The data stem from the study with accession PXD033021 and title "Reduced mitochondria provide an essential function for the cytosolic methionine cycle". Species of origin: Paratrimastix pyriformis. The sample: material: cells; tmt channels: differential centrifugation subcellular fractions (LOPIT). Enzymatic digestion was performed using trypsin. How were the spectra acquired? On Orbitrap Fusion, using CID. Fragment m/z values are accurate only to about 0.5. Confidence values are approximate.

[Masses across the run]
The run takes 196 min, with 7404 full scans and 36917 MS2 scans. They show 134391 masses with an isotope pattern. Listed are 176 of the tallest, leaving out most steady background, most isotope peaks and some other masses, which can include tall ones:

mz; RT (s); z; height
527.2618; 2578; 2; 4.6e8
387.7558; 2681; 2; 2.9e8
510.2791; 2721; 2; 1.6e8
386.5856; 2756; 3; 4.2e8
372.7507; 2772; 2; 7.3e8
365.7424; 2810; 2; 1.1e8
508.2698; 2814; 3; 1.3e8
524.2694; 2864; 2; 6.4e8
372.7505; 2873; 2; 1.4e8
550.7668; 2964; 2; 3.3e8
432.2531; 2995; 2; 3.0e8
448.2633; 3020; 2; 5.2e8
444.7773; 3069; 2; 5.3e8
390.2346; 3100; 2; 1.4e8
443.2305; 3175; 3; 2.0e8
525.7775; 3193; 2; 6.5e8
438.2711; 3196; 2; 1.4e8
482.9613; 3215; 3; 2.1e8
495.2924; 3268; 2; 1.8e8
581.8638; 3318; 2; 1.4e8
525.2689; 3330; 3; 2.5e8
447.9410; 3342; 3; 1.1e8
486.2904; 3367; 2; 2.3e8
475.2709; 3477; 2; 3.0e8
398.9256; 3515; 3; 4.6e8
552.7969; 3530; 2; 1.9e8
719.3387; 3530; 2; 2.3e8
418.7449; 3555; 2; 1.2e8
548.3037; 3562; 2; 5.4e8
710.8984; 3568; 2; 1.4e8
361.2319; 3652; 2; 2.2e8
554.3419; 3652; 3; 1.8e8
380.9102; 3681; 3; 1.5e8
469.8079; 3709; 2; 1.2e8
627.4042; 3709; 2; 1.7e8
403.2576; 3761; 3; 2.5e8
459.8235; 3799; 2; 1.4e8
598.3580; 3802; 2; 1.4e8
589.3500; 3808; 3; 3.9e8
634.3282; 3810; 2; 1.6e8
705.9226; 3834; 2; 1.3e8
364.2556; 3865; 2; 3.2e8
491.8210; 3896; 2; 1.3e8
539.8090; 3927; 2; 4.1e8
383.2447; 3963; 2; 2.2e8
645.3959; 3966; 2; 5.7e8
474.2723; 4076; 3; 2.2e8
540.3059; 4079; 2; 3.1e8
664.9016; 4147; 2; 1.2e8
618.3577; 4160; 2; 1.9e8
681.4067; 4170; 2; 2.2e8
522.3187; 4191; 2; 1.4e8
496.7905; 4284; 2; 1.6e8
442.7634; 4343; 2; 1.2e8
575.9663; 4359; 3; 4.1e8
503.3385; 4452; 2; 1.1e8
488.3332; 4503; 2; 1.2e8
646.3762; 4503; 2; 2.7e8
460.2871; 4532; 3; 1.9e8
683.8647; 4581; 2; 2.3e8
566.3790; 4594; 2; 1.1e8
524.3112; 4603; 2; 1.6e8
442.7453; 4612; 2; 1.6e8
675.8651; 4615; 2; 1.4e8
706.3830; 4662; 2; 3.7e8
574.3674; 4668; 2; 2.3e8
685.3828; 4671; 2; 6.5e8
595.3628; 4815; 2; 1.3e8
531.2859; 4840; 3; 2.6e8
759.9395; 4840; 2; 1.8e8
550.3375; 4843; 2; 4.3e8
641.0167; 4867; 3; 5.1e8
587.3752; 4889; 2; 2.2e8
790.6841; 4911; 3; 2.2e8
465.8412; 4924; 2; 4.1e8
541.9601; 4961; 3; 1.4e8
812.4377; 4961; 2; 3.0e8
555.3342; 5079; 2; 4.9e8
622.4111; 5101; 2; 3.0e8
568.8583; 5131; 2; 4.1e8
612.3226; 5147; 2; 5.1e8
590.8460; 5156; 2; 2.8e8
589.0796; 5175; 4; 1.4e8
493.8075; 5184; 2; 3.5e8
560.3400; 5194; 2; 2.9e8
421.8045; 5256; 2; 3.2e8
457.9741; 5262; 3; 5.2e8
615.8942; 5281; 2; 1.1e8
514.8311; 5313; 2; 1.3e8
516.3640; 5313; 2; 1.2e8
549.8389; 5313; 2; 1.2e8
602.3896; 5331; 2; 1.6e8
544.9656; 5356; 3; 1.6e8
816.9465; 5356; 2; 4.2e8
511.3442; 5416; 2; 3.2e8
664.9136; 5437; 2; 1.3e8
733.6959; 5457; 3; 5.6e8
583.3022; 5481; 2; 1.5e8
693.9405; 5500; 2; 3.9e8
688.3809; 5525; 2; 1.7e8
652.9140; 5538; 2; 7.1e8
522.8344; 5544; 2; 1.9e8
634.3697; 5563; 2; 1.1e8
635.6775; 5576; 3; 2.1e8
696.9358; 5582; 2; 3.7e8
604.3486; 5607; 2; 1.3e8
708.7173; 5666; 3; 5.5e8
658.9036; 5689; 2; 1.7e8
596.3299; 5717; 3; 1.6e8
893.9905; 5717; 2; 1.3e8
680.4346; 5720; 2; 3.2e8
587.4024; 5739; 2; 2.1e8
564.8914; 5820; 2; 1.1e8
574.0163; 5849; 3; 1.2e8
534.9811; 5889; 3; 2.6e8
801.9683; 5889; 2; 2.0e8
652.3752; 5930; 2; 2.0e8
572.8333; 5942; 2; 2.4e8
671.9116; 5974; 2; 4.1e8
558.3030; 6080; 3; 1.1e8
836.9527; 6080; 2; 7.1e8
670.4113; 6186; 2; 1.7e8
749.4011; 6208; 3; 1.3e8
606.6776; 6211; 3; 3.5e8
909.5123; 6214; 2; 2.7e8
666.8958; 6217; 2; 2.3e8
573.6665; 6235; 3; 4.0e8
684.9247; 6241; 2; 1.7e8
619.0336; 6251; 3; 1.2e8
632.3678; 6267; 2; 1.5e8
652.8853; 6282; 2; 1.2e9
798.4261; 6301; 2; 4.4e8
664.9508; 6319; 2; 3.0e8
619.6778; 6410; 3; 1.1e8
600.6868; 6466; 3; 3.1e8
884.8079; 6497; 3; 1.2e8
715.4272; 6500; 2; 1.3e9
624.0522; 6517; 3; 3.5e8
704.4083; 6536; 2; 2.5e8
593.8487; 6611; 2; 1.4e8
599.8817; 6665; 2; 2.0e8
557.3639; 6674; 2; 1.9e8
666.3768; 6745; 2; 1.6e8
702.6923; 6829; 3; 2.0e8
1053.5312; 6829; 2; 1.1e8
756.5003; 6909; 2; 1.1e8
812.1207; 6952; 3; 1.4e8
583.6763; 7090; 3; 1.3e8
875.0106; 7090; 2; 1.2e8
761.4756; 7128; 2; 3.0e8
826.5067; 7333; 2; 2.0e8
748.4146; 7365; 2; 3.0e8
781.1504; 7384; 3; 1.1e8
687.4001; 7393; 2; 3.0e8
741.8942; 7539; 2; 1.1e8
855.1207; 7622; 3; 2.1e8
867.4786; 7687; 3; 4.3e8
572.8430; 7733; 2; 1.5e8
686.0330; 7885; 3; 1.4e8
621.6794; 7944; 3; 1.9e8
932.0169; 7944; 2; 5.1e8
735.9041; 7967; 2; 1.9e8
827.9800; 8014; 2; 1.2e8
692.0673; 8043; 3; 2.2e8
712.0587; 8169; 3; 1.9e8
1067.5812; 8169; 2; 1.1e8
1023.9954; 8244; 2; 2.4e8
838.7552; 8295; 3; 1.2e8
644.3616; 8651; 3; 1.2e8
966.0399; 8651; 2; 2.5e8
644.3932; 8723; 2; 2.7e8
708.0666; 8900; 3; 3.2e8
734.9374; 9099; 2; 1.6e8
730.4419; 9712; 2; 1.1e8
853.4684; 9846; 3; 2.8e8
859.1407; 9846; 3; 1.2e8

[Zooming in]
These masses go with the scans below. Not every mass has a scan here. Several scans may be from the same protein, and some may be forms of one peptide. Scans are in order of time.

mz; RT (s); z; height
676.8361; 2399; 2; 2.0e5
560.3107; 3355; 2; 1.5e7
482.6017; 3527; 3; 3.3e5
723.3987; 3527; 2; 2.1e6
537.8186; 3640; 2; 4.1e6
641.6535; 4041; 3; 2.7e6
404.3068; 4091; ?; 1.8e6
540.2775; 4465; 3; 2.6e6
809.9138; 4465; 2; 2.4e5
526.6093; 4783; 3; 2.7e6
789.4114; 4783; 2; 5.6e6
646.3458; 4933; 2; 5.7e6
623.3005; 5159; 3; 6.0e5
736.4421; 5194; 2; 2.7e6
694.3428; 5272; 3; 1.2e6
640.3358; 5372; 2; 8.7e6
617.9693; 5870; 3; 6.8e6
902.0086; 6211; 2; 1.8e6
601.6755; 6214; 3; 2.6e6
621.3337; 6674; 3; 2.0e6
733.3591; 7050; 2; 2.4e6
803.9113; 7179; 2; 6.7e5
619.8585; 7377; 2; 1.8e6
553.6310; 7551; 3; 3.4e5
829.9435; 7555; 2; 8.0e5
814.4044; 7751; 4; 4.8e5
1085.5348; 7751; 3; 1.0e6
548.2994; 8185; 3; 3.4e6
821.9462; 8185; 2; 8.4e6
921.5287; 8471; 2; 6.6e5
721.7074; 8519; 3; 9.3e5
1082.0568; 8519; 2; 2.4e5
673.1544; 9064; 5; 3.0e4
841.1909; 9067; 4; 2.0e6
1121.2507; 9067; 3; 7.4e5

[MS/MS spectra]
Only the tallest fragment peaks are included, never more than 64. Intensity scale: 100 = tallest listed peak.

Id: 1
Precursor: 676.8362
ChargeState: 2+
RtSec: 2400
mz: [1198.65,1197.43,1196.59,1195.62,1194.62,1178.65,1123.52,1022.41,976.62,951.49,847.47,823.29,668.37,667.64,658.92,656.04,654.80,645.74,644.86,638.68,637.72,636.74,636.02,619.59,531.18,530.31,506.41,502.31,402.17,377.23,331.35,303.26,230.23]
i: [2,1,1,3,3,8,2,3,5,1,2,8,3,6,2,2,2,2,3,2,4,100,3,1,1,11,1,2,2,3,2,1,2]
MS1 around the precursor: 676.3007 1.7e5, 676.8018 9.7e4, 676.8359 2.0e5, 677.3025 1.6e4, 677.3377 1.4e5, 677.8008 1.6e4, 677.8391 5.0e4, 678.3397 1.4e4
Assignment: (tmt)-TAQPGYESDR, 99%
Fragment annotation: 377.23 [y3]; 823.29 [y7]; 1022.41 [y9]; 530.31 [b3]; 847.47 [b6]; 976.62 [b7]; 1178.65 [b9]; 502.31 [a3]; 531.18 [b3 13C]

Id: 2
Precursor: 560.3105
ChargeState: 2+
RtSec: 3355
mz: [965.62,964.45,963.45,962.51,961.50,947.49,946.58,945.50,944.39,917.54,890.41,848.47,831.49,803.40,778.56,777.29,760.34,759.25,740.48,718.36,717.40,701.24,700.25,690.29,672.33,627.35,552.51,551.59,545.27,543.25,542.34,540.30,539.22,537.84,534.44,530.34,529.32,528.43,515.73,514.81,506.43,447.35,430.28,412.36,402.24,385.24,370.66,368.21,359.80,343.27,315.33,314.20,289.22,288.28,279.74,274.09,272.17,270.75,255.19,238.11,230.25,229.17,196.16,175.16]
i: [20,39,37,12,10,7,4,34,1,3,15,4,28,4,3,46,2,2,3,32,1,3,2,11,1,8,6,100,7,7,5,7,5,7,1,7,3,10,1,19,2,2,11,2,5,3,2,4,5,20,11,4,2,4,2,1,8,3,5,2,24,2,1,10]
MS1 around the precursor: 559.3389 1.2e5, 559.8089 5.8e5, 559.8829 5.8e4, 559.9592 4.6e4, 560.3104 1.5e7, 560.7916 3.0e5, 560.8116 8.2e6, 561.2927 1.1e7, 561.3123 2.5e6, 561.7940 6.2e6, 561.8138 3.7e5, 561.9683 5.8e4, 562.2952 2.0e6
Assignment: (tmt)-LSQC(cam)LNR, 80%; something unlisted, 20%
Fragment annotation: 175.16 [y1]; 690.29 [y5]; 777.29 [y6]; 343.27 [b1]; 430.28 [b2]; 718.36 [b4]; 831.49 [b5]; 945.50 [b6]; 272.17 [y2-NH3]; 385.24 [y3-NH3]; 545.27 [y4-NH3]; 760.34 [y6-NH3]; 540.30 [b3-H2O]; 315.33 [a1]; 530.34 [a3]; 917.54 [a6]; 551.59 [parent-H2O 2+]; 946.58 [b6 13C]

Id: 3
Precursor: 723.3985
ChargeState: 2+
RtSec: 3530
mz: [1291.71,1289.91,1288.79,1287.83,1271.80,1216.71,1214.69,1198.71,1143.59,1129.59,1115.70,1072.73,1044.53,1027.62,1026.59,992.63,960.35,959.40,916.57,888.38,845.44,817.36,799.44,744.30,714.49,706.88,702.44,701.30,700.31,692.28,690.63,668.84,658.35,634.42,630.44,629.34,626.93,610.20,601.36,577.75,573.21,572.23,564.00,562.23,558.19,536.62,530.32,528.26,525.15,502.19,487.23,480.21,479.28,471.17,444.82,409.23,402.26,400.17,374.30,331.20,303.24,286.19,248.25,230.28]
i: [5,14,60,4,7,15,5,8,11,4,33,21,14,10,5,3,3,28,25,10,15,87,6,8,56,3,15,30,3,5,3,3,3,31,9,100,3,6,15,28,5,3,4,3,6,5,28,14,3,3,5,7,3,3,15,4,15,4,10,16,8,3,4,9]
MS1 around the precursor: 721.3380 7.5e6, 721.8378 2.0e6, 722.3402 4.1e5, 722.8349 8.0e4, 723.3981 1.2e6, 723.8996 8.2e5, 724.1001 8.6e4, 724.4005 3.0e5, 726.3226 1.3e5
Assignment: (tmt)-TAQATDAAIAAGR, 99%
Fragment annotation: 487.23 [y5]; 629.34 [y7]; 744.30 [y8]; 845.44 [y9]; 916.57 [y10]; 1044.53 [y11]; 1115.70 [y12]; 331.20 [b1]; 402.26 [b2]; 530.32 [b3]; 601.36 [b4]; 702.44 [b5]; 817.36 [b6]; 888.38 [b7]; 959.40 [b8]; 1143.59 [b10]; 1214.69 [b11]; 1271.80 [b12]; 286.19 [y3-NH3]; 1026.59 [y11-H2O]; 799.44 [b6-H2O]; 303.24 [a1 or y3]; 374.30 [a2 or y4]; 714.49 [parent-H2O 2+]; 630.44 [y7 13C]; 960.35 [b8 13C]

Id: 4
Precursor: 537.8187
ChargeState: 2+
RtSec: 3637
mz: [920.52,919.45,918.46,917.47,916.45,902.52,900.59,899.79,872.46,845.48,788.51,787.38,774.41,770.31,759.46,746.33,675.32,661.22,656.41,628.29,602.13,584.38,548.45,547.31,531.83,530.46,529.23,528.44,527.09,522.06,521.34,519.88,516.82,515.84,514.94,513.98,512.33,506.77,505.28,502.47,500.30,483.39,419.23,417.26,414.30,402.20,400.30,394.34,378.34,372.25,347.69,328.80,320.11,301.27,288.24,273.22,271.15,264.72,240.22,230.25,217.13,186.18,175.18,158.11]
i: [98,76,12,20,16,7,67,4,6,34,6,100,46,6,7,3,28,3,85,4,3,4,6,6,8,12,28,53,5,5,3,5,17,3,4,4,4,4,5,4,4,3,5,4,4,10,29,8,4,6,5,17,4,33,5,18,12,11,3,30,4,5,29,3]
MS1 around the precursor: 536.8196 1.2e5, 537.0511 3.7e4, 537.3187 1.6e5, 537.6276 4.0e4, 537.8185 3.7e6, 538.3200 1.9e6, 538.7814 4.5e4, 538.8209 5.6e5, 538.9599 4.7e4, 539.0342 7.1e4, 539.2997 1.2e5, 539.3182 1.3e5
Assignment: (tmt)-AVQQMIR, 99%
Fragment annotation: 175.18 [y1]; 288.24 [y2]; 419.23 [y3]; 547.31 [y4]; 675.32 [y5]; 774.41 [y6]; 301.27 [b1]; 400.30 [b2]; 528.44 [b3]; 656.41 [b4]; 787.38 [b5]; 900.59 [b6]; 158.11 [y1-NH3]; 271.15 [y2-NH3]; 402.20 [y3-NH3]; 273.22 [a1]; 372.25 [a2]; 500.30 [a3]; 759.46 [a5]; 788.51 [b5 13C]

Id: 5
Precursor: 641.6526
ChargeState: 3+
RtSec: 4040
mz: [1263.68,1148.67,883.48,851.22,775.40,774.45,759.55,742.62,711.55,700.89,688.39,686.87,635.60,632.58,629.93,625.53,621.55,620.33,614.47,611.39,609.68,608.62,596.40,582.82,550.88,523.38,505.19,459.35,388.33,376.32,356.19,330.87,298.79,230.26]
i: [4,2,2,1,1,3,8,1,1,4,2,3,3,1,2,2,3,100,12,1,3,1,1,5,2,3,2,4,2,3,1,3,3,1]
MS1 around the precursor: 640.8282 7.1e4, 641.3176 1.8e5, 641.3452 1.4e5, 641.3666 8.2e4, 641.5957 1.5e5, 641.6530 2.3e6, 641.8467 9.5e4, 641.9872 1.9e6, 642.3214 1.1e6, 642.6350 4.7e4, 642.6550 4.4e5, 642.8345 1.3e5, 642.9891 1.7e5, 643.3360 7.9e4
Assignment: (tmt)-NWGTAPYEDHM(ox)K(tmt), 99%
Fragment annotation: 376.32 [y1]; 523.38 [y2]; 330.87 [y3 2+]; 582.82 [y7 2+]; 688.39 [b4]; 759.55 [b5]; 1148.67 [b8]; 1263.68 [b9]; 700.89 [b10 2+]; 774.45 [b11 2+]

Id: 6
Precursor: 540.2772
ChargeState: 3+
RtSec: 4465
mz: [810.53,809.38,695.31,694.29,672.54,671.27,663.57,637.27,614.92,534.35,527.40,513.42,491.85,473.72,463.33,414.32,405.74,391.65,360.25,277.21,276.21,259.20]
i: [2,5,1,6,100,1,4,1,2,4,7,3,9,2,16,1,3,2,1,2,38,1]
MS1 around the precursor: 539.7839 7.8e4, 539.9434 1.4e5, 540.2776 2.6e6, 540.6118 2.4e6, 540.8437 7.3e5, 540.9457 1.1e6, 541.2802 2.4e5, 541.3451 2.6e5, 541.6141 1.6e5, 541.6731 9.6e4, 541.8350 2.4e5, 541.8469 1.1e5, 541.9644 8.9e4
Assignment: (tmt)-ALVC(cam)HDGVFDTR, 99%
Fragment annotation: 276.21 [y2]; 694.29 [y6]; 809.38 [y7]; 473.72 [y8 2+]; 414.32 [b2]; 513.42 [b3]; 463.33 [b6 2+]; 491.85 [b7 2+]; 614.92 [b9 2+]; 672.54 [b10 2+]; 663.57 [b10-H2O 2+]; 534.35 [parent-H2O 3+]; 695.31 [y6 13C]

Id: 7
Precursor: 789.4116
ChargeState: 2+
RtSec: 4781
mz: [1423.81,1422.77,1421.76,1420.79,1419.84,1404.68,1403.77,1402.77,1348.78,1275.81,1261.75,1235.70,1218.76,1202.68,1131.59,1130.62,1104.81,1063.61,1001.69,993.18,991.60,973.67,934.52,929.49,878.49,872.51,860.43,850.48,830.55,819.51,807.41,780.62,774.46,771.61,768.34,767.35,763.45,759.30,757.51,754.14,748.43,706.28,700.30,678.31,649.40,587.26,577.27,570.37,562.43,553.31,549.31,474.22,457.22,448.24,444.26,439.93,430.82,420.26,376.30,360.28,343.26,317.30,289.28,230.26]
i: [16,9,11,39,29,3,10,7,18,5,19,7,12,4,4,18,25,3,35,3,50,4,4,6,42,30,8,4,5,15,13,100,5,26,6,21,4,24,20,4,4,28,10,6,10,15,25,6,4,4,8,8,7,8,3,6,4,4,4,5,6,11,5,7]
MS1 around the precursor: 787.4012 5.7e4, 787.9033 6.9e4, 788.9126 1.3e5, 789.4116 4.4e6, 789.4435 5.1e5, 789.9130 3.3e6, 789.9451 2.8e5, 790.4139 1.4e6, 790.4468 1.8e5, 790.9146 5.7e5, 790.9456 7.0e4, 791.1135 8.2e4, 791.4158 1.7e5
Assignment: (tmt)-SMEETAILNGQR, 99%
Fragment annotation: 360.28 [y3]; 474.22 [y4]; 587.26 [y5]; 700.30 [y6]; 771.61 [y7]; 872.51 [y8]; 1001.69 [y9]; 1130.62 [y10]; 1261.75 [y11]; 317.30 [b1]; 448.24 [b2]; 577.27 [b3]; 706.28 [b4]; 807.41 [b5]; 878.49 [b6]; 991.60 [b7]; 1104.81 [b8]; 1218.76 [b9]; 1275.81 [b10]; 1403.77 [b11]; 343.26 [y3-NH3]; 457.22 [y4-NH3]; 570.37 [y5-NH3]; 860.43 [b6-H2O]; 973.67 [b7-H2O]; 289.28 [a1]; 420.26 [a2]; 549.31 [a3]; 678.31 [a4]; 850.48 [a6]; 780.62 [parent-H2O 2+]; 1131.59 [y10 13C]; 1404.68 [b11 13C]

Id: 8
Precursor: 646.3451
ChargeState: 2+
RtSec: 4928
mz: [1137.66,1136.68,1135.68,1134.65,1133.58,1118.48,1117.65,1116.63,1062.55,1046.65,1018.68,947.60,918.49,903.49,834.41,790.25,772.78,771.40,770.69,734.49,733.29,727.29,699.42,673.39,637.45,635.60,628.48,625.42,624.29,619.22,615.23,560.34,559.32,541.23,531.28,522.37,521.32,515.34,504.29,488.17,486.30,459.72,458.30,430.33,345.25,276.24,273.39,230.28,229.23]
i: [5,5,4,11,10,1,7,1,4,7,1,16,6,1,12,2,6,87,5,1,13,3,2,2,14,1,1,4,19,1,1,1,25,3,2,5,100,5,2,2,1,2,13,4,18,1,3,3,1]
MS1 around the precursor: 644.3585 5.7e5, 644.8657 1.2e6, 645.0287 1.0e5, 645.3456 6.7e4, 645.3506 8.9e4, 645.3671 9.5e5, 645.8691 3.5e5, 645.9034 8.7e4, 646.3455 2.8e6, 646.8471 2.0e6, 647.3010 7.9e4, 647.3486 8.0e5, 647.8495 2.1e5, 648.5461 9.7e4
Assignment: (tmt)-DITPDFQAR, 99%
Fragment annotation: 521.32 [y4]; 733.29 [y6]; 834.41 [y7]; 947.60 [y8]; 345.25 [b1]; 458.30 [b2]; 559.32 [b3]; 771.40 [b5]; 918.49 [b6]; 1046.65 [b7]; 1117.65 [b8]; 541.23 [b3-H2O]; 430.33 [a2]; 531.28 [a3]; 637.45 [parent-H2O 2+]; 522.37 [y4 13C]; 560.34 [b3 13C]; 734.49 [y6 13C]; 1118.48 [b8 13C]

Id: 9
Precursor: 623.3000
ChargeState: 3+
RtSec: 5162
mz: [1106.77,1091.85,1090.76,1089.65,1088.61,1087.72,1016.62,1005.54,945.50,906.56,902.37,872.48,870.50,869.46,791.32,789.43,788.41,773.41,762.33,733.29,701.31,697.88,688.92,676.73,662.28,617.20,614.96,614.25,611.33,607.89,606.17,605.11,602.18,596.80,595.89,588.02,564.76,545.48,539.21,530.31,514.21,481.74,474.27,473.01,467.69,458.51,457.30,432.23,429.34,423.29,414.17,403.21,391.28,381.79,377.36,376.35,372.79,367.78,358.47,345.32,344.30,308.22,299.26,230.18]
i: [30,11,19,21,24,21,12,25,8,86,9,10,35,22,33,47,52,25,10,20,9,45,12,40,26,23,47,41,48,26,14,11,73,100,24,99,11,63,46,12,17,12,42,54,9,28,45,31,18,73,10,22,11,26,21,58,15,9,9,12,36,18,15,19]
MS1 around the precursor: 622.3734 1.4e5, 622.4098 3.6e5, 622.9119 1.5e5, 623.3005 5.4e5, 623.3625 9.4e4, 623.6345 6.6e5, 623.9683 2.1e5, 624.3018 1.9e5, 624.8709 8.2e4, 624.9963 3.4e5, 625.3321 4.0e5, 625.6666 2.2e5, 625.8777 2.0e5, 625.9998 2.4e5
Assignment: (tmt)-M(ox)HTFTVDDMAAIDR, 99%
Fragment annotation: 403.21 [y3]; 474.27 [y4]; 545.48 [y5]; 676.73 [y6]; 791.32 [y7]; 906.56 [y8]; 1005.54 [y9]; 1106.77 [y10]; 514.21 [b2]; 308.22 [b3 2+]; 762.33 [b4]; 381.79 [b4 2+]; 539.21 [b7 2+]; 596.80 [b8 2+]; 697.88 [b10 2+]; 688.92 [b10-H2O 2+]

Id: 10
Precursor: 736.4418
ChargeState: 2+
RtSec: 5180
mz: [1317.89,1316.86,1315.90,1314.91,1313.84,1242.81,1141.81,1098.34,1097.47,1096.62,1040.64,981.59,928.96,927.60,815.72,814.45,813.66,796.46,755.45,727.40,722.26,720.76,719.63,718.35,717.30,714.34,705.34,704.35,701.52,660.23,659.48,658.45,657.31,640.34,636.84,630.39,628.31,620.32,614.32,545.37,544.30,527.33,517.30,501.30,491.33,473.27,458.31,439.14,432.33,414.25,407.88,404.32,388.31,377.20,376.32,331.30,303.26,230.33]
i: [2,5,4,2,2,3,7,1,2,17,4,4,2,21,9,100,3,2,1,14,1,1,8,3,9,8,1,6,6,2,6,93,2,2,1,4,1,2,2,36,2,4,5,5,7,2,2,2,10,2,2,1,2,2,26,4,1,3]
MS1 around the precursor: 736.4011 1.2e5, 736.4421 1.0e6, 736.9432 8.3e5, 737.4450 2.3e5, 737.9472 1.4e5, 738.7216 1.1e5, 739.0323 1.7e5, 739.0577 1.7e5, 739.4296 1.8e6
Assignment: (tmt)-TTILPPEDK(tmt), 99%
Fragment annotation: 376.32 [y1]; 491.33 [y2]; 620.32 [y3]; 717.30 [y4]; 814.45 [y5]; 407.88 [y5 2+]; 927.60 [y6]; 1040.64 [y7]; 1141.81 [y8]; 331.30 [b1]; 432.33 [b2]; 545.37 [b3]; 658.45 [b4]; 981.59 [b7]; 1096.62 [b8]; 796.46 [y5-H2O]; 414.25 [b2-H2O]; 527.33 [b3-H2O]; 303.26 [a1]; 404.32 [a2]; 517.30 [a3]; 630.39 [a4]; 727.40 [parent-H2O 2+]; 377.20 [y1 13C]; 659.48 [b4 13C]; 718.35 [y4 13C]; 1097.47 [b8 13C]

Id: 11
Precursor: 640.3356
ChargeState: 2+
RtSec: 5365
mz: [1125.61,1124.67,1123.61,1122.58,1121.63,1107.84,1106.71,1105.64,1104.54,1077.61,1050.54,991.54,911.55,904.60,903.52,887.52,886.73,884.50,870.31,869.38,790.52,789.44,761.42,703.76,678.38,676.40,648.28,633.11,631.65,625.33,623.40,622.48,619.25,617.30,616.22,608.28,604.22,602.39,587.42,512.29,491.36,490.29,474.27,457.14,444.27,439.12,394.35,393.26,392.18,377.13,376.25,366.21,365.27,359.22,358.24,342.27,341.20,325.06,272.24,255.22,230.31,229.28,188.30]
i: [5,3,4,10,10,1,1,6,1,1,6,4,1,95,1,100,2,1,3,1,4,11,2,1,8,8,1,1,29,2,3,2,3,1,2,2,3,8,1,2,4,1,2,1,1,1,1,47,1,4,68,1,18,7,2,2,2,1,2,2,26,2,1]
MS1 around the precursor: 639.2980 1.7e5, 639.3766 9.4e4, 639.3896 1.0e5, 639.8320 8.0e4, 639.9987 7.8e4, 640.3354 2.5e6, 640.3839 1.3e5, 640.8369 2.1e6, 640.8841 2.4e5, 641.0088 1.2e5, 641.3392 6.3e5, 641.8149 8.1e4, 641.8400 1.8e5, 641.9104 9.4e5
Assignment: (tmt)-YPWIDSNR, 99%
Fragment annotation: 376.25 [y3]; 491.36 [y4]; 604.22 [y5]; 887.52 [y7]; 393.26 [b1]; 676.40 [b3]; 789.44 [b4]; 904.60 [b5]; 991.54 [b6]; 1105.64 [b7]; 358.24 [y3-H2O]; 359.22 [y3-NH3]; 365.27 [a1]; 761.42 [a4]; 631.65 [parent-H2O 2+]; 377.13 [y3 13C]; 394.35 [b1 13C]; 1106.71 [b7 13C]

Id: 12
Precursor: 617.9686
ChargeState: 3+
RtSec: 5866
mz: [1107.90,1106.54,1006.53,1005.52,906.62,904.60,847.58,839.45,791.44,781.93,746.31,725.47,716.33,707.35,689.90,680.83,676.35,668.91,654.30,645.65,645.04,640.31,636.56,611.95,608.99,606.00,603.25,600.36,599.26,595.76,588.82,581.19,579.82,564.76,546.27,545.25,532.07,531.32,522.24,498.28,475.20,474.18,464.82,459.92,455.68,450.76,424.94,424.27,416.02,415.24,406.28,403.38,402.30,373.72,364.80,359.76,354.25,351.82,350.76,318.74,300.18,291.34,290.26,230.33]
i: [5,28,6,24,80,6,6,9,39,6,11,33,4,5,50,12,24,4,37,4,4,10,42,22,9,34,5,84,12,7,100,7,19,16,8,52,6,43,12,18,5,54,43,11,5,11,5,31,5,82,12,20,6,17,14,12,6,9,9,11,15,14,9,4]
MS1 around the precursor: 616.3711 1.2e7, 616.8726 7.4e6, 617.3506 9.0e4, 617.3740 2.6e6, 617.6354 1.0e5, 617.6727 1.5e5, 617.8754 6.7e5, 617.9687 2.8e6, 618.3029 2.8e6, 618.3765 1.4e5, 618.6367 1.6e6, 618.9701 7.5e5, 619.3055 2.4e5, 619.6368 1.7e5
Compared with scan 9, the neutral mass is about 15.99 Da lighter. The peaks in common include scan 9's y3, y4, y5, y6, y7, y8, y9 and y10. Shifted by that mass, divided by the ion's charge: that scan's b2 to 498.28, b3 2+ to 300.18, b4 2+ to 373.72, b7 2+ to 531.32, b8 2+ to 588.82.
Assignment: (tmt)-MHTFTVDDMAAIDR, 99%
Fragment annotation: 290.26 [y2]; 403.38 [y3]; 474.18 [y4]; 545.25 [y5]; 676.35 [y6]; 791.44 [y7]; 906.62 [y8]; 1005.52 [y9]; 1106.54 [y10]; 498.28 [b2]; 599.26 [b3]; 300.18 [b3 2+]; 373.72 [b4 2+]; 847.58 [b5]; 424.27 [b5 2+]; 531.32 [b7 2+]; 588.82 [b8 2+]; 654.30 [b9 2+]; 689.90 [b10 2+]; 725.47 [b11 2+]; 781.93 [b12 2+]; 839.45 [b13 2+]; 668.91 [y12-H2O 2+]; 581.19 [b3-H2O]; 522.24 [b7-H2O 2+]; 579.82 [b8-H2O 2+]; 680.83 [b10-H2O 2+]; 716.33 [b11-H2O 2+]; 746.31 [b4 or y13 2+]; 611.95 [parent-H2O 3+]; 475.20 [y4 13C]; 546.27 [y5 13C]; 1006.53 [y9 13C]

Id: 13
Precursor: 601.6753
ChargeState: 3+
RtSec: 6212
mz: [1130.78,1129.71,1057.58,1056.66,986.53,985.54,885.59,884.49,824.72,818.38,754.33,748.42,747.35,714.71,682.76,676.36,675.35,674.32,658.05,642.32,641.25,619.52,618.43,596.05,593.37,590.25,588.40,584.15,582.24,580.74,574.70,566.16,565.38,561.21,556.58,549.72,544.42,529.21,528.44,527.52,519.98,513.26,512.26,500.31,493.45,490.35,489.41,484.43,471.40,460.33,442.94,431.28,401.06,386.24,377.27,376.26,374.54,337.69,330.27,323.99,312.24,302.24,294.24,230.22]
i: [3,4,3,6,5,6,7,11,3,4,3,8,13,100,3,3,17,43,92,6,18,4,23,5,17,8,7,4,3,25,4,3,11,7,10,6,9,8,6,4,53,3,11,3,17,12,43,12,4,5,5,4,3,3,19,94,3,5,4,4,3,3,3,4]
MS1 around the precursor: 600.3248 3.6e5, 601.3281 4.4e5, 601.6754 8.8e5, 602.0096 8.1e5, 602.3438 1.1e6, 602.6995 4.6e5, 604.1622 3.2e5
Assignment: (tmt)-GNC(cam)IPLTAEELK(tmt), 99%
Fragment annotation: 376.26 [y1]; 489.41 [y2]; 618.43 [y3]; 747.35 [y4]; 818.38 [y5]; 460.33 [y6 2+]; 1129.71 [y8]; 565.38 [y8 2+]; 561.21 [b3]; 674.32 [b4]; 884.49 [b6]; 442.94 [b6 2+]; 985.54 [b7]; 493.45 [b7 2+]; 1056.66 [b8]; 593.37 [b9 2+]; 658.05 [b10 2+]; 714.71 [b11 2+]; 754.33 [b5-NH3]; 484.43 [b7-H2O 2+]; 519.98 [b8-H2O 2+]; 377.27 [y1 13C]; 490.35 [y2 13C]; 619.52 [y3 13C]; 675.35 [b4 13C]; 748.42 [y4 13C]; 885.59 [b6 13C]; 1057.58 [b8 13C]; 1130.78 [y8 13C]

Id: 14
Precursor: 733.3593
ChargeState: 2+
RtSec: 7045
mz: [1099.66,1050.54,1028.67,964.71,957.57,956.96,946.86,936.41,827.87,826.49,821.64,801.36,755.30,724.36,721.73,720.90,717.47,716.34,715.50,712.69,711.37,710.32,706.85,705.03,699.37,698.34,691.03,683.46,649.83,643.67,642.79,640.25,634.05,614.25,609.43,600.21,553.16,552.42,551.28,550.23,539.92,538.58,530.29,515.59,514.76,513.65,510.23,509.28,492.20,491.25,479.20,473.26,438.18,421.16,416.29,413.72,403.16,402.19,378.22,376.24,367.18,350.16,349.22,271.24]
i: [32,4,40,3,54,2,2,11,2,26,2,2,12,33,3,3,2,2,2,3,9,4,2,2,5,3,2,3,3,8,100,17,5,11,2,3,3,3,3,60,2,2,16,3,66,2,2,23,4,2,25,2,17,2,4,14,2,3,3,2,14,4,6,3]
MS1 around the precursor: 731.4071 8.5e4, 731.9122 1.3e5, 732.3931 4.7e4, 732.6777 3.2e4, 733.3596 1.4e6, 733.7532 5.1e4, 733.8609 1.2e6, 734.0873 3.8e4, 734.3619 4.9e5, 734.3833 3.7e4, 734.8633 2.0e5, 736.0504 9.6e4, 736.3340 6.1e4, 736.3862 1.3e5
Assignment: (tmt)-WNPQAMAAQGY, 99%
Fragment annotation: 367.18 [y3]; 438.18 [y4]; 509.28 [y5]; 640.25 [y6]; 711.37 [y7]; 936.41 [y9]; 1050.54 [y10]; 416.29 [b1]; 530.29 [b2]; 755.30 [b4]; 826.49 [b5]; 957.57 [b6]; 1028.67 [b7]; 1099.66 [b8]; 349.22 [y3-H2O]; 421.16 [y4-NH3]; 491.25 [y5-H2O]; 492.20 [y5-NH3]; 609.43 [b3-H2O]; 724.36 [parent-H2O 2+]; 510.23 [y5 13C]

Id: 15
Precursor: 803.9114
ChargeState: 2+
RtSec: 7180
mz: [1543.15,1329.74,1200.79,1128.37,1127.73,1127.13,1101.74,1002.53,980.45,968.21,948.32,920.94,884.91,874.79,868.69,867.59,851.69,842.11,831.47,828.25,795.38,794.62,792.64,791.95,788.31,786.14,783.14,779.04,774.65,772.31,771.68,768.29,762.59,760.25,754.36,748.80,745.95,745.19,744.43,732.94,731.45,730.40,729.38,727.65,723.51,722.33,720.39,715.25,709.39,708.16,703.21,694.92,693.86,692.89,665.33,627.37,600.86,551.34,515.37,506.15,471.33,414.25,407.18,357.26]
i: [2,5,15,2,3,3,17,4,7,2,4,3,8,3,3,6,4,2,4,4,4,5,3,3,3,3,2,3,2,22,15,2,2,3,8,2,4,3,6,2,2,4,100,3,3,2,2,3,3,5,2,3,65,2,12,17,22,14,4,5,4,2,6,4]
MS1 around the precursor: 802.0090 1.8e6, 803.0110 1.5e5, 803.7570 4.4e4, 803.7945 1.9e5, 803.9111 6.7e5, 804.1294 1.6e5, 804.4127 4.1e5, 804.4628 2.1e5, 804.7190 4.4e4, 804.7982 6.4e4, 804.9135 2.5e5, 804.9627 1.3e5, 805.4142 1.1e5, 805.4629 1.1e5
Assignment: (tmt)-LQGVSC(cam)QVVEGAM, 99%
Fragment annotation: 407.18 [y4]; 506.15 [y5]; 980.45 [y9]; 471.33 [b2]; 627.37 [b4]; 1002.53 [b7]; 1101.74 [b8]; 1200.79 [b9]; 1329.74 [b10]

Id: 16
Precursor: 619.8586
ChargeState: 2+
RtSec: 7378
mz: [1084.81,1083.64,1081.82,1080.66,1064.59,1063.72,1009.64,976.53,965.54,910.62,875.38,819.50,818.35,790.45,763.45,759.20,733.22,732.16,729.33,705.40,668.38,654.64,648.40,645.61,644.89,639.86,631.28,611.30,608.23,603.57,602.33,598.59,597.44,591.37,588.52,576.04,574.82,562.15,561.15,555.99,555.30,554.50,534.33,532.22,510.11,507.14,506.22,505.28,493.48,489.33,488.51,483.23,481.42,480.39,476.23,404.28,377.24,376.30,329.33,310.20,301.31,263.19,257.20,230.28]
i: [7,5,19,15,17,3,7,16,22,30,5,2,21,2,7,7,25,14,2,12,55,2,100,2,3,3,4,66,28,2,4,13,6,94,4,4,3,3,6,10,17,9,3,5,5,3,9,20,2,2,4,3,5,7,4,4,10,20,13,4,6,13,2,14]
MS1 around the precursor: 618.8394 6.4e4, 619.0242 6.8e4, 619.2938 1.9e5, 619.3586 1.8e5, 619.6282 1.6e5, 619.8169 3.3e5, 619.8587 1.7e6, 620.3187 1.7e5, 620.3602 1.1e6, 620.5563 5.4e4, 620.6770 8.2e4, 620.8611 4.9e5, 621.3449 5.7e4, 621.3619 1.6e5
Assignment: (tmt)-VFDNLFVR, 99%
Fragment annotation: 534.33 [y4]; 648.40 [y5]; 763.45 [y6]; 910.62 [y7]; 329.33 [b1]; 476.23 [b2]; 591.37 [b3]; 705.40 [b4]; 818.35 [b5]; 965.54 [b6]; 1064.59 [b7]; 257.20 [y2-NH3]; 404.28 [y3-NH3]; 631.28 [y5-NH3]; 301.31 [a1]; 790.45 [a5]; 611.30 [parent-H2O 2+]; 819.50 [b5 13C]

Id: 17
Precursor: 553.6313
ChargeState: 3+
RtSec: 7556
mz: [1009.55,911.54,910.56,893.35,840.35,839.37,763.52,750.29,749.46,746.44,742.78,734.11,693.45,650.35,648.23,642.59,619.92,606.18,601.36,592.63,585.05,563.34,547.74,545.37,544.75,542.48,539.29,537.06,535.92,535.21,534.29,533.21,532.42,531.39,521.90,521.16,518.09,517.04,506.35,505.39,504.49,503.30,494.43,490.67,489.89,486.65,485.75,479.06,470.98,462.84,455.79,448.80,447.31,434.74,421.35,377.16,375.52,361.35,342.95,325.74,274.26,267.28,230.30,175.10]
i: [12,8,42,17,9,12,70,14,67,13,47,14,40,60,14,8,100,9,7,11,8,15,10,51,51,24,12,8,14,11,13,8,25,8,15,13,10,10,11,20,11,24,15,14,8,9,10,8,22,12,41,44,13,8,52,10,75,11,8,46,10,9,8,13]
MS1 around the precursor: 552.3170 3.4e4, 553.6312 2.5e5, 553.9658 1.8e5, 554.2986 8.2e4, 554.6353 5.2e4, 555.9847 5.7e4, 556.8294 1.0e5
Relative to scan 16, this peptide measures about 420.17 Da heavier. The peaks in common include scan 16's y4, y6 and y7. Shifted by that mass: that scan's b1 to 749.46 (b5 here).
Assignment: (tmt)-TTAM(ox)VFDNLFVR, 99%
Fragment annotation: 175.10 [y1]; 274.26 [y2]; 421.35 [y3]; 534.29 [y4]; 763.52 [y6]; 910.56 [y7]; 455.79 [y7 2+]; 1009.55 [y8]; 505.39 [y8 2+]; 503.30 [b3]; 650.35 [b4]; 325.74 [b4 2+]; 749.46 [b5]; 448.80 [b6 2+]; 563.34 [b8 2+]; 619.92 [b9 2+]; 693.45 [b10 2+]; 742.78 [b11 2+]; 746.44 [y6-NH3]; 734.11 [b11-H2O 2+]; 547.74 [parent-H2O 3+]; 504.49 [b3 13C]; 750.29 [b5 13C]; 911.54 [y7 13C]

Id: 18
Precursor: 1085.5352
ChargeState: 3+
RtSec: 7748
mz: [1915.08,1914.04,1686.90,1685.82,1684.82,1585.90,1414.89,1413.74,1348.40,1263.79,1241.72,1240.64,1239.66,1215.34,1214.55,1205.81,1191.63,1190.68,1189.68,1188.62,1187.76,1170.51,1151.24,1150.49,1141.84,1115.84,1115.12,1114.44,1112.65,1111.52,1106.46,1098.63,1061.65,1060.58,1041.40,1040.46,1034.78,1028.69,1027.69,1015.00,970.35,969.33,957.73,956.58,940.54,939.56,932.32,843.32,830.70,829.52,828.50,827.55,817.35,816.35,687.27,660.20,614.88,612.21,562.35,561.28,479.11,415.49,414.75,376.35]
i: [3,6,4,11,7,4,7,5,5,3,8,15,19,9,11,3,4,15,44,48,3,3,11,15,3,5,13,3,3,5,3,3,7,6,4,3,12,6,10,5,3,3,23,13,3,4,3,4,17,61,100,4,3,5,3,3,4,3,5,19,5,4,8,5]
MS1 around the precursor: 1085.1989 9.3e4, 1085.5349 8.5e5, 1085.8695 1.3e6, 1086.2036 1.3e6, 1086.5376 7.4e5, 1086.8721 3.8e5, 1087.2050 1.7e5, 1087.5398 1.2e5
Assignment: (tmt)-FFYEDEQPQGDVDLDEAAQPAVGQK(tmt), 99%
Fragment annotation: 376.35 [y1]; 561.28 [y3]; 828.50 [y6]; 414.75 [y6 2+]; 956.58 [y7]; 1027.69 [y8]; 1098.63 [y9]; 687.27 [b3]; 816.35 [b4]; 1060.58 [b6]; 1188.62 [b7]; 1413.74 [b9]; 1684.82 [b12]; 1114.44 [b17 2+]; 1150.49 [b18 2+]; 939.56 [y7-NH3]; 1170.51 [b7-H2O]; 562.35 [y3 13C]; 817.35 [b4 13C]; 829.52 [y6 13C]; 1028.69 [y8 13C]; 1189.68 [b7 13C]

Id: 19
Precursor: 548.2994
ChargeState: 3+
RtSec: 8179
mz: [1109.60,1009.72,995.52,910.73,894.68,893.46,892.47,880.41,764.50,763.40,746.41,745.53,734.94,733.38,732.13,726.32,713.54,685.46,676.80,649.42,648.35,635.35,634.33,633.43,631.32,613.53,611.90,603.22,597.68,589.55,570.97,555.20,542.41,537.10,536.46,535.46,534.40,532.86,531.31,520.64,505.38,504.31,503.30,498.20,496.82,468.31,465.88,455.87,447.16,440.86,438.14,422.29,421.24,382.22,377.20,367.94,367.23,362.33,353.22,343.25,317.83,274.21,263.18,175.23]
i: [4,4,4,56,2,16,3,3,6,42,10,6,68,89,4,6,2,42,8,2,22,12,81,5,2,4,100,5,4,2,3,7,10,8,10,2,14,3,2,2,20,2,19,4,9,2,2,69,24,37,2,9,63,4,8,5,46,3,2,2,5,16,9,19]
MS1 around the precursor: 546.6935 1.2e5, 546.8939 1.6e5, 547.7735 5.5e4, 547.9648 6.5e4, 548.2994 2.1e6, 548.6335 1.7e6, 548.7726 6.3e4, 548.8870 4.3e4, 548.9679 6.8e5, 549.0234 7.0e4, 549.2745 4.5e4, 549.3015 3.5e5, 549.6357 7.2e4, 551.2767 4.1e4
Against scan 17, this peptide measures about 16.00 Da lighter. Recurring here: scan 17's b3, y1, y2, y3, y4, y6, y7 2+ and y8 2+. Moved by the same mass, divided by the ion's charge: scan 17's b4 to 634.33, b5 to 733.38, b6 2+ to 440.86, b8 2+ to 555.20, b9 2+ to 611.90.
Assignment: (tmt)-TTAMVFDNLFVR, 99%
Fragment annotation: 175.23 [y1]; 274.21 [y2]; 421.24 [y3]; 534.40 [y4]; 648.35 [y5]; 763.40 [y6]; 382.22 [y6 2+]; 455.87 [y7 2+]; 505.38 [y8 2+]; 570.97 [y9 2+]; 503.30 [b3]; 634.33 [b4]; 733.38 [b5]; 367.23 [b5 2+]; 880.41 [b6]; 440.86 [b6 2+]; 995.52 [b7]; 498.20 [b7 2+]; 1109.60 [b8]; 555.20 [b8 2+]; 611.90 [b9 2+]; 685.46 [b10 2+]; 734.94 [b11 2+]; 631.32 [y5-NH3]; 746.41 [y6-NH3]; 892.47 [y7-H2O]; 893.46 [y7-NH3]; 676.80 [b10-H2O 2+ or b10-NH3 2+]; 542.41 [parent-H2O 3+]; 422.29 [y3 13C]; 504.31 [b3 13C]; 535.46 [y4 13C]; 635.35 [b4 13C]; 649.42 [y5 13C]; 764.50 [y6 13C]

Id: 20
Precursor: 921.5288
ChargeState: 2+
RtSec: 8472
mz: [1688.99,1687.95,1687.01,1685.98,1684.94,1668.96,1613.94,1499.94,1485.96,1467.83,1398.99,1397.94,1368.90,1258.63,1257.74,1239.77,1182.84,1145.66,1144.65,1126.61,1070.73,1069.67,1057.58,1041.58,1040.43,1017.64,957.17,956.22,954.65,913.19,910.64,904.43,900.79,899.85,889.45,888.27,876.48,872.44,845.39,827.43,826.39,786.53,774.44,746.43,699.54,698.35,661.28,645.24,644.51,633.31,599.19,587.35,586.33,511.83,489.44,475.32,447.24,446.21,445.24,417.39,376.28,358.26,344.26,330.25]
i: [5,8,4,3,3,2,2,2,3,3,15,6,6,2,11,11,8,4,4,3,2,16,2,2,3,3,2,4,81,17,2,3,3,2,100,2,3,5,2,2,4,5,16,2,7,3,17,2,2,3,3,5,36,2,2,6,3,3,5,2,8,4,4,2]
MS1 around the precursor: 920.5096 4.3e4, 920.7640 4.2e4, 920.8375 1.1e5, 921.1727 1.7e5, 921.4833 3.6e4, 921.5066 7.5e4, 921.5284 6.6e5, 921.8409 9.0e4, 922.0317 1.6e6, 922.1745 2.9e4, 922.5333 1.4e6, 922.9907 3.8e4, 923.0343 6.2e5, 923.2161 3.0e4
Assignment: (tmt)-GASPGVQTILQC(cam)LIR, 55%; something unlisted, 45%
Fragment annotation: 1144.65 [y9]; 1397.94 [y12]; 699.54 [y12 2+]; 358.26 [b2]; 445.24 [b3]; 599.19 [b5]; 698.35 [b6]; 826.39 [b7]; 1040.43 [b9]; 1126.61 [y9-H2O]; 1467.83 [y13-NH3]; 910.64 [b8-NH3]; 330.25 [a2]; 417.39 [a3]; 827.43 [b7 13C]; 1041.58 [b9 13C]

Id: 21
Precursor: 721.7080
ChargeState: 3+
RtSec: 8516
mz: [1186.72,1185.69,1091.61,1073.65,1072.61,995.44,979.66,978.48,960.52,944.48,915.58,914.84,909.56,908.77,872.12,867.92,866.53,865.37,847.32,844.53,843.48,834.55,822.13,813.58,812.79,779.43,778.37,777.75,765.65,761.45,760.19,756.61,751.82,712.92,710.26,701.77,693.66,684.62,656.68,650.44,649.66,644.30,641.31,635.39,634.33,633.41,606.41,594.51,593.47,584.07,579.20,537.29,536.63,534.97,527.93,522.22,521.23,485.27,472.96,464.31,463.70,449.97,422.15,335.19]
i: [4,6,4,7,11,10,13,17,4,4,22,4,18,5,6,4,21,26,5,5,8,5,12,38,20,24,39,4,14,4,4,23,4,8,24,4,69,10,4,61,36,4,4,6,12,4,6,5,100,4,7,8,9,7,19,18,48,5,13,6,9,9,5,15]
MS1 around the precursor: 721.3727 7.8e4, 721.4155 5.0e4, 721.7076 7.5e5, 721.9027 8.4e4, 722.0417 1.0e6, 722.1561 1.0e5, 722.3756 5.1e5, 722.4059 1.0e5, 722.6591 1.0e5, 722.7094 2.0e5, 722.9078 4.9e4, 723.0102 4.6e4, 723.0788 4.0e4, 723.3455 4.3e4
Assignment: (tmt)-GEIDQATQILSGSLWC(cam)R, 99%
Fragment annotation: 335.19 [y2]; 521.23 [y3]; 634.33 [y4]; 778.37 [y6]; 865.37 [y7]; 978.48 [y8]; 1091.61 [y9]; 644.30 [b4]; 843.48 [b6]; 944.48 [b7]; 472.96 [b7 2+]; 1072.61 [b8]; 1185.69 [b9]; 593.47 [b9 2+]; 649.66 [b10 2+]; 693.66 [b11 2+]; 765.65 [b13 2+]; 822.13 [b14 2+]; 995.44 [b16 2+]; 847.32 [y7-H2O]; 960.52 [y8-H2O]; 527.93 [b8-H2O 2+]; 684.62 [b11-H2O 2+]; 712.92 [b12-H2O 2+]; 756.61 [b13-H2O 2+]; 522.22 [y3 13C]; 635.39 [y4 13C]; 779.43 [y6 13C]; 844.53 [b6 13C]; 979.66 [y8 13C]; 1073.65 [b8 13C]; 1186.72 [b9 13C]

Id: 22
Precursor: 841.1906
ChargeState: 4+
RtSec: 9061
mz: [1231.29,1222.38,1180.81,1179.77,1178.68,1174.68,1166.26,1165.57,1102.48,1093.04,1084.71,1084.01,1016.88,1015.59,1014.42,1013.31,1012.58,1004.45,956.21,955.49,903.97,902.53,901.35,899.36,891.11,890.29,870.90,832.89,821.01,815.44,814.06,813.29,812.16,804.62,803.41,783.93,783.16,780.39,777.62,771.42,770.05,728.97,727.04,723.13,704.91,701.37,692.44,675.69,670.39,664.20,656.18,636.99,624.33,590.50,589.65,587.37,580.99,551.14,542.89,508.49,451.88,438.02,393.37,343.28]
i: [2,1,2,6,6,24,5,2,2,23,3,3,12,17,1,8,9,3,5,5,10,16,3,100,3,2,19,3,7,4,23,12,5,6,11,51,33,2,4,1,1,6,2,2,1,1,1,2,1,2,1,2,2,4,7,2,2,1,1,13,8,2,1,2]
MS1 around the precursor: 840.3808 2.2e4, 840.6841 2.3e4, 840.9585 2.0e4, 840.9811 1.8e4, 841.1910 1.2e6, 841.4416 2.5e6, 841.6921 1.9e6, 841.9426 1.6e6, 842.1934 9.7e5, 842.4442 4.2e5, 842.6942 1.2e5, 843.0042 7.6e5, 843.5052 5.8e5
Assignment: (tmt)-LPFSEVIYC(cam)NIGNPQQLNQHPITFFR, 99%
Fragment annotation: 813.29 [y13 2+]; 870.90 [y14 2+]; 899.36 [y15 2+]; 955.49 [y16 2+]; 1012.58 [y17 2+]; 783.16 [y19 3+]; 343.28 [b1]; 803.41 [b5]; 902.53 [b6]; 451.88 [b6 2+]; 1015.59 [b7]; 508.49 [b7 2+]; 1178.68 [b8]; 1093.04 [y18 2+ or b17-H2O 2+]

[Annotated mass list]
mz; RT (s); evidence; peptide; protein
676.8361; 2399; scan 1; (tmt)-TAQPGYESDR; Dipeptidyl-peptidase 4 (A0ABQ8UZB7)
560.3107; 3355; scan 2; (tmt)-LSQC(cam)LNR (uncertain); Alanine transaminase (A0ABQ8UMD4), if the peptide is right
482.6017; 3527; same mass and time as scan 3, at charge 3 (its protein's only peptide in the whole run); (tmt)-TAQATDAAIAAGR; Uncharacterized protein (A0ABQ8UR23) (rests on one peptide)
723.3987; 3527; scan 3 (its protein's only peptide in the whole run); (tmt)-TAQATDAAIAAGR; Uncharacterized protein (A0ABQ8UR23) (rests on one peptide)
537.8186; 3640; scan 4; (tmt)-AVQQMIR; Nucleolar complex protein 4 (A0ABQ8URZ4)
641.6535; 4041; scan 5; (tmt)-NWGTAPYEDHM(ox)K(tmt); Dipeptidyl-peptidase 4 (A0ABQ8UZB7)
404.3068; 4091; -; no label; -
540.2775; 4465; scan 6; (tmt)-ALVC(cam)HDGVFDTR; Dipeptidyl-peptidase 4 (A0ABQ8UZB7)
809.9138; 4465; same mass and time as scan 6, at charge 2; (tmt)-ALVC(cam)HDGVFDTR; Dipeptidyl-peptidase 4 (A0ABQ8UZB7)
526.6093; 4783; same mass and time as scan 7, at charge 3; (tmt)-SMEETAILNGQR; Dipeptidyl-peptidase 4 (A0ABQ8UZB7)
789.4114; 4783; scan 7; (tmt)-SMEETAILNGQR; Dipeptidyl-peptidase 4 (A0ABQ8UZB7)
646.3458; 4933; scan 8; (tmt)-DITPDFQAR; Dipeptidyl-peptidase 4 (A0ABQ8UZB7)
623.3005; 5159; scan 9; (tmt)-M(ox)HTFTVDDMAAIDR; Dipeptidyl-peptidase 4 (A0ABQ8UZB7)
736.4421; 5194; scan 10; (tmt)-TTILPPEDK(tmt); Alanine transaminase (A0ABQ8UMD4)
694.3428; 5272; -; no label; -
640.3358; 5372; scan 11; (tmt)-YPWIDSNR; Dipeptidyl-peptidase 4 (A0ABQ8UZB7)
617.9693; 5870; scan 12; (tmt)-MHTFTVDDMAAIDR; Dipeptidyl-peptidase 4 (A0ABQ8UZB7)
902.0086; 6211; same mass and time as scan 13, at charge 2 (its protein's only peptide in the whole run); (tmt)-GNC(cam)IPLTAEELK(tmt); Alcohol dehydrogenase (A0ABQ8UKW2) (rests on one peptide)
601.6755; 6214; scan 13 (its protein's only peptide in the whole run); (tmt)-GNC(cam)IPLTAEELK(tmt); Alcohol dehydrogenase (A0ABQ8UKW2) (rests on one peptide)
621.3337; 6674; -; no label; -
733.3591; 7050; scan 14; (tmt)-WNPQAMAAQGY; Dipeptidyl-peptidase 4 (A0ABQ8UZB7)
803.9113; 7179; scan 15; (tmt)-LQGVSC(cam)QVVEGAM; Alanine transaminase (A0ABQ8UMD4)
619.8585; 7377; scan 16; (tmt)-VFDNLFVR; Dipeptidyl-peptidase 4 (A0ABQ8UZB7)
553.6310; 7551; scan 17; (tmt)-TTAM(ox)VFDNLFVR; Dipeptidyl-peptidase 4 (A0ABQ8UZB7)
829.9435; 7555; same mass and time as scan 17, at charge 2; (tmt)-TTAM(ox)VFDNLFVR; Dipeptidyl-peptidase 4 (A0ABQ8UZB7)
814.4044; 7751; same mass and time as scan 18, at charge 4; (tmt)-FFYEDEQPQGDVDLDEAAQPAVGQK(tmt); Nucleolar complex protein 4 (A0ABQ8URZ4)
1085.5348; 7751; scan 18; (tmt)-FFYEDEQPQGDVDLDEAAQPAVGQK(tmt); Nucleolar complex protein 4 (A0ABQ8URZ4)
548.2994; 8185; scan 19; (tmt)-TTAMVFDNLFVR; Dipeptidyl-peptidase 4 (A0ABQ8UZB7)
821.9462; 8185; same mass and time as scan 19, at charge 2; (tmt)-TTAMVFDNLFVR; Dipeptidyl-peptidase 4 (A0ABQ8UZB7)
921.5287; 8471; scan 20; (tmt)-GASPGVQTILQC(cam)LIR (uncertain); Alanine transaminase (A0ABQ8UMD4), if the peptide is right
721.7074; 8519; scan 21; (tmt)-GEIDQATQILSGSLWC(cam)R; Replication factor C subunit 2 (A0ABQ8UL48)
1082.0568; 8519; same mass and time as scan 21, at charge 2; (tmt)-GEIDQATQILSGSLWC(cam)R; Replication factor C subunit 2 (A0ABQ8UL48)
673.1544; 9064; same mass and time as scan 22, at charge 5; (tmt)-LPFSEVIYC(cam)NIGNPQQLNQHPITFFR; Alanine transaminase (A0ABQ8UMD4)
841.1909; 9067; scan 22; (tmt)-LPFSEVIYC(cam)NIGNPQQLNQHPITFFR; Alanine transaminase (A0ABQ8UMD4)
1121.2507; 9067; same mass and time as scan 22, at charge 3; (tmt)-LPFSEVIYC(cam)NIGNPQQLNQHPITFFR; Alanine transaminase (A0ABQ8UMD4)

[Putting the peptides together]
- Scans 1, 5, 6, 7, 8, 9, 11, 12, 14, 16, 17 and 19: 10 peptides of Dipeptidyl-peptidase 4 (PAPYR_119, A0ABQ8UZB7). These scans cover residues 18-31, 150-161, 166-177, 278-286, 304-313, 505-515, 539-550, 559-566 and 591-602 of its 741 residues.
- Scans 4 and 18: 2 peptides of Nucleolar complex protein 4 (PAPYR_1605, A0ABQ8URZ4). These scans cover residues 101-107 and 154-178 of its 531 residues.
- Scans 10, 15 and 22: 3 peptides of Alanine transaminase (PAPYR_3344, A0ABQ8UMD4). These scans cover residues 44-69, 383-395 and 451-459 of its 479 residues. Scans 2 and 20 may belong here too.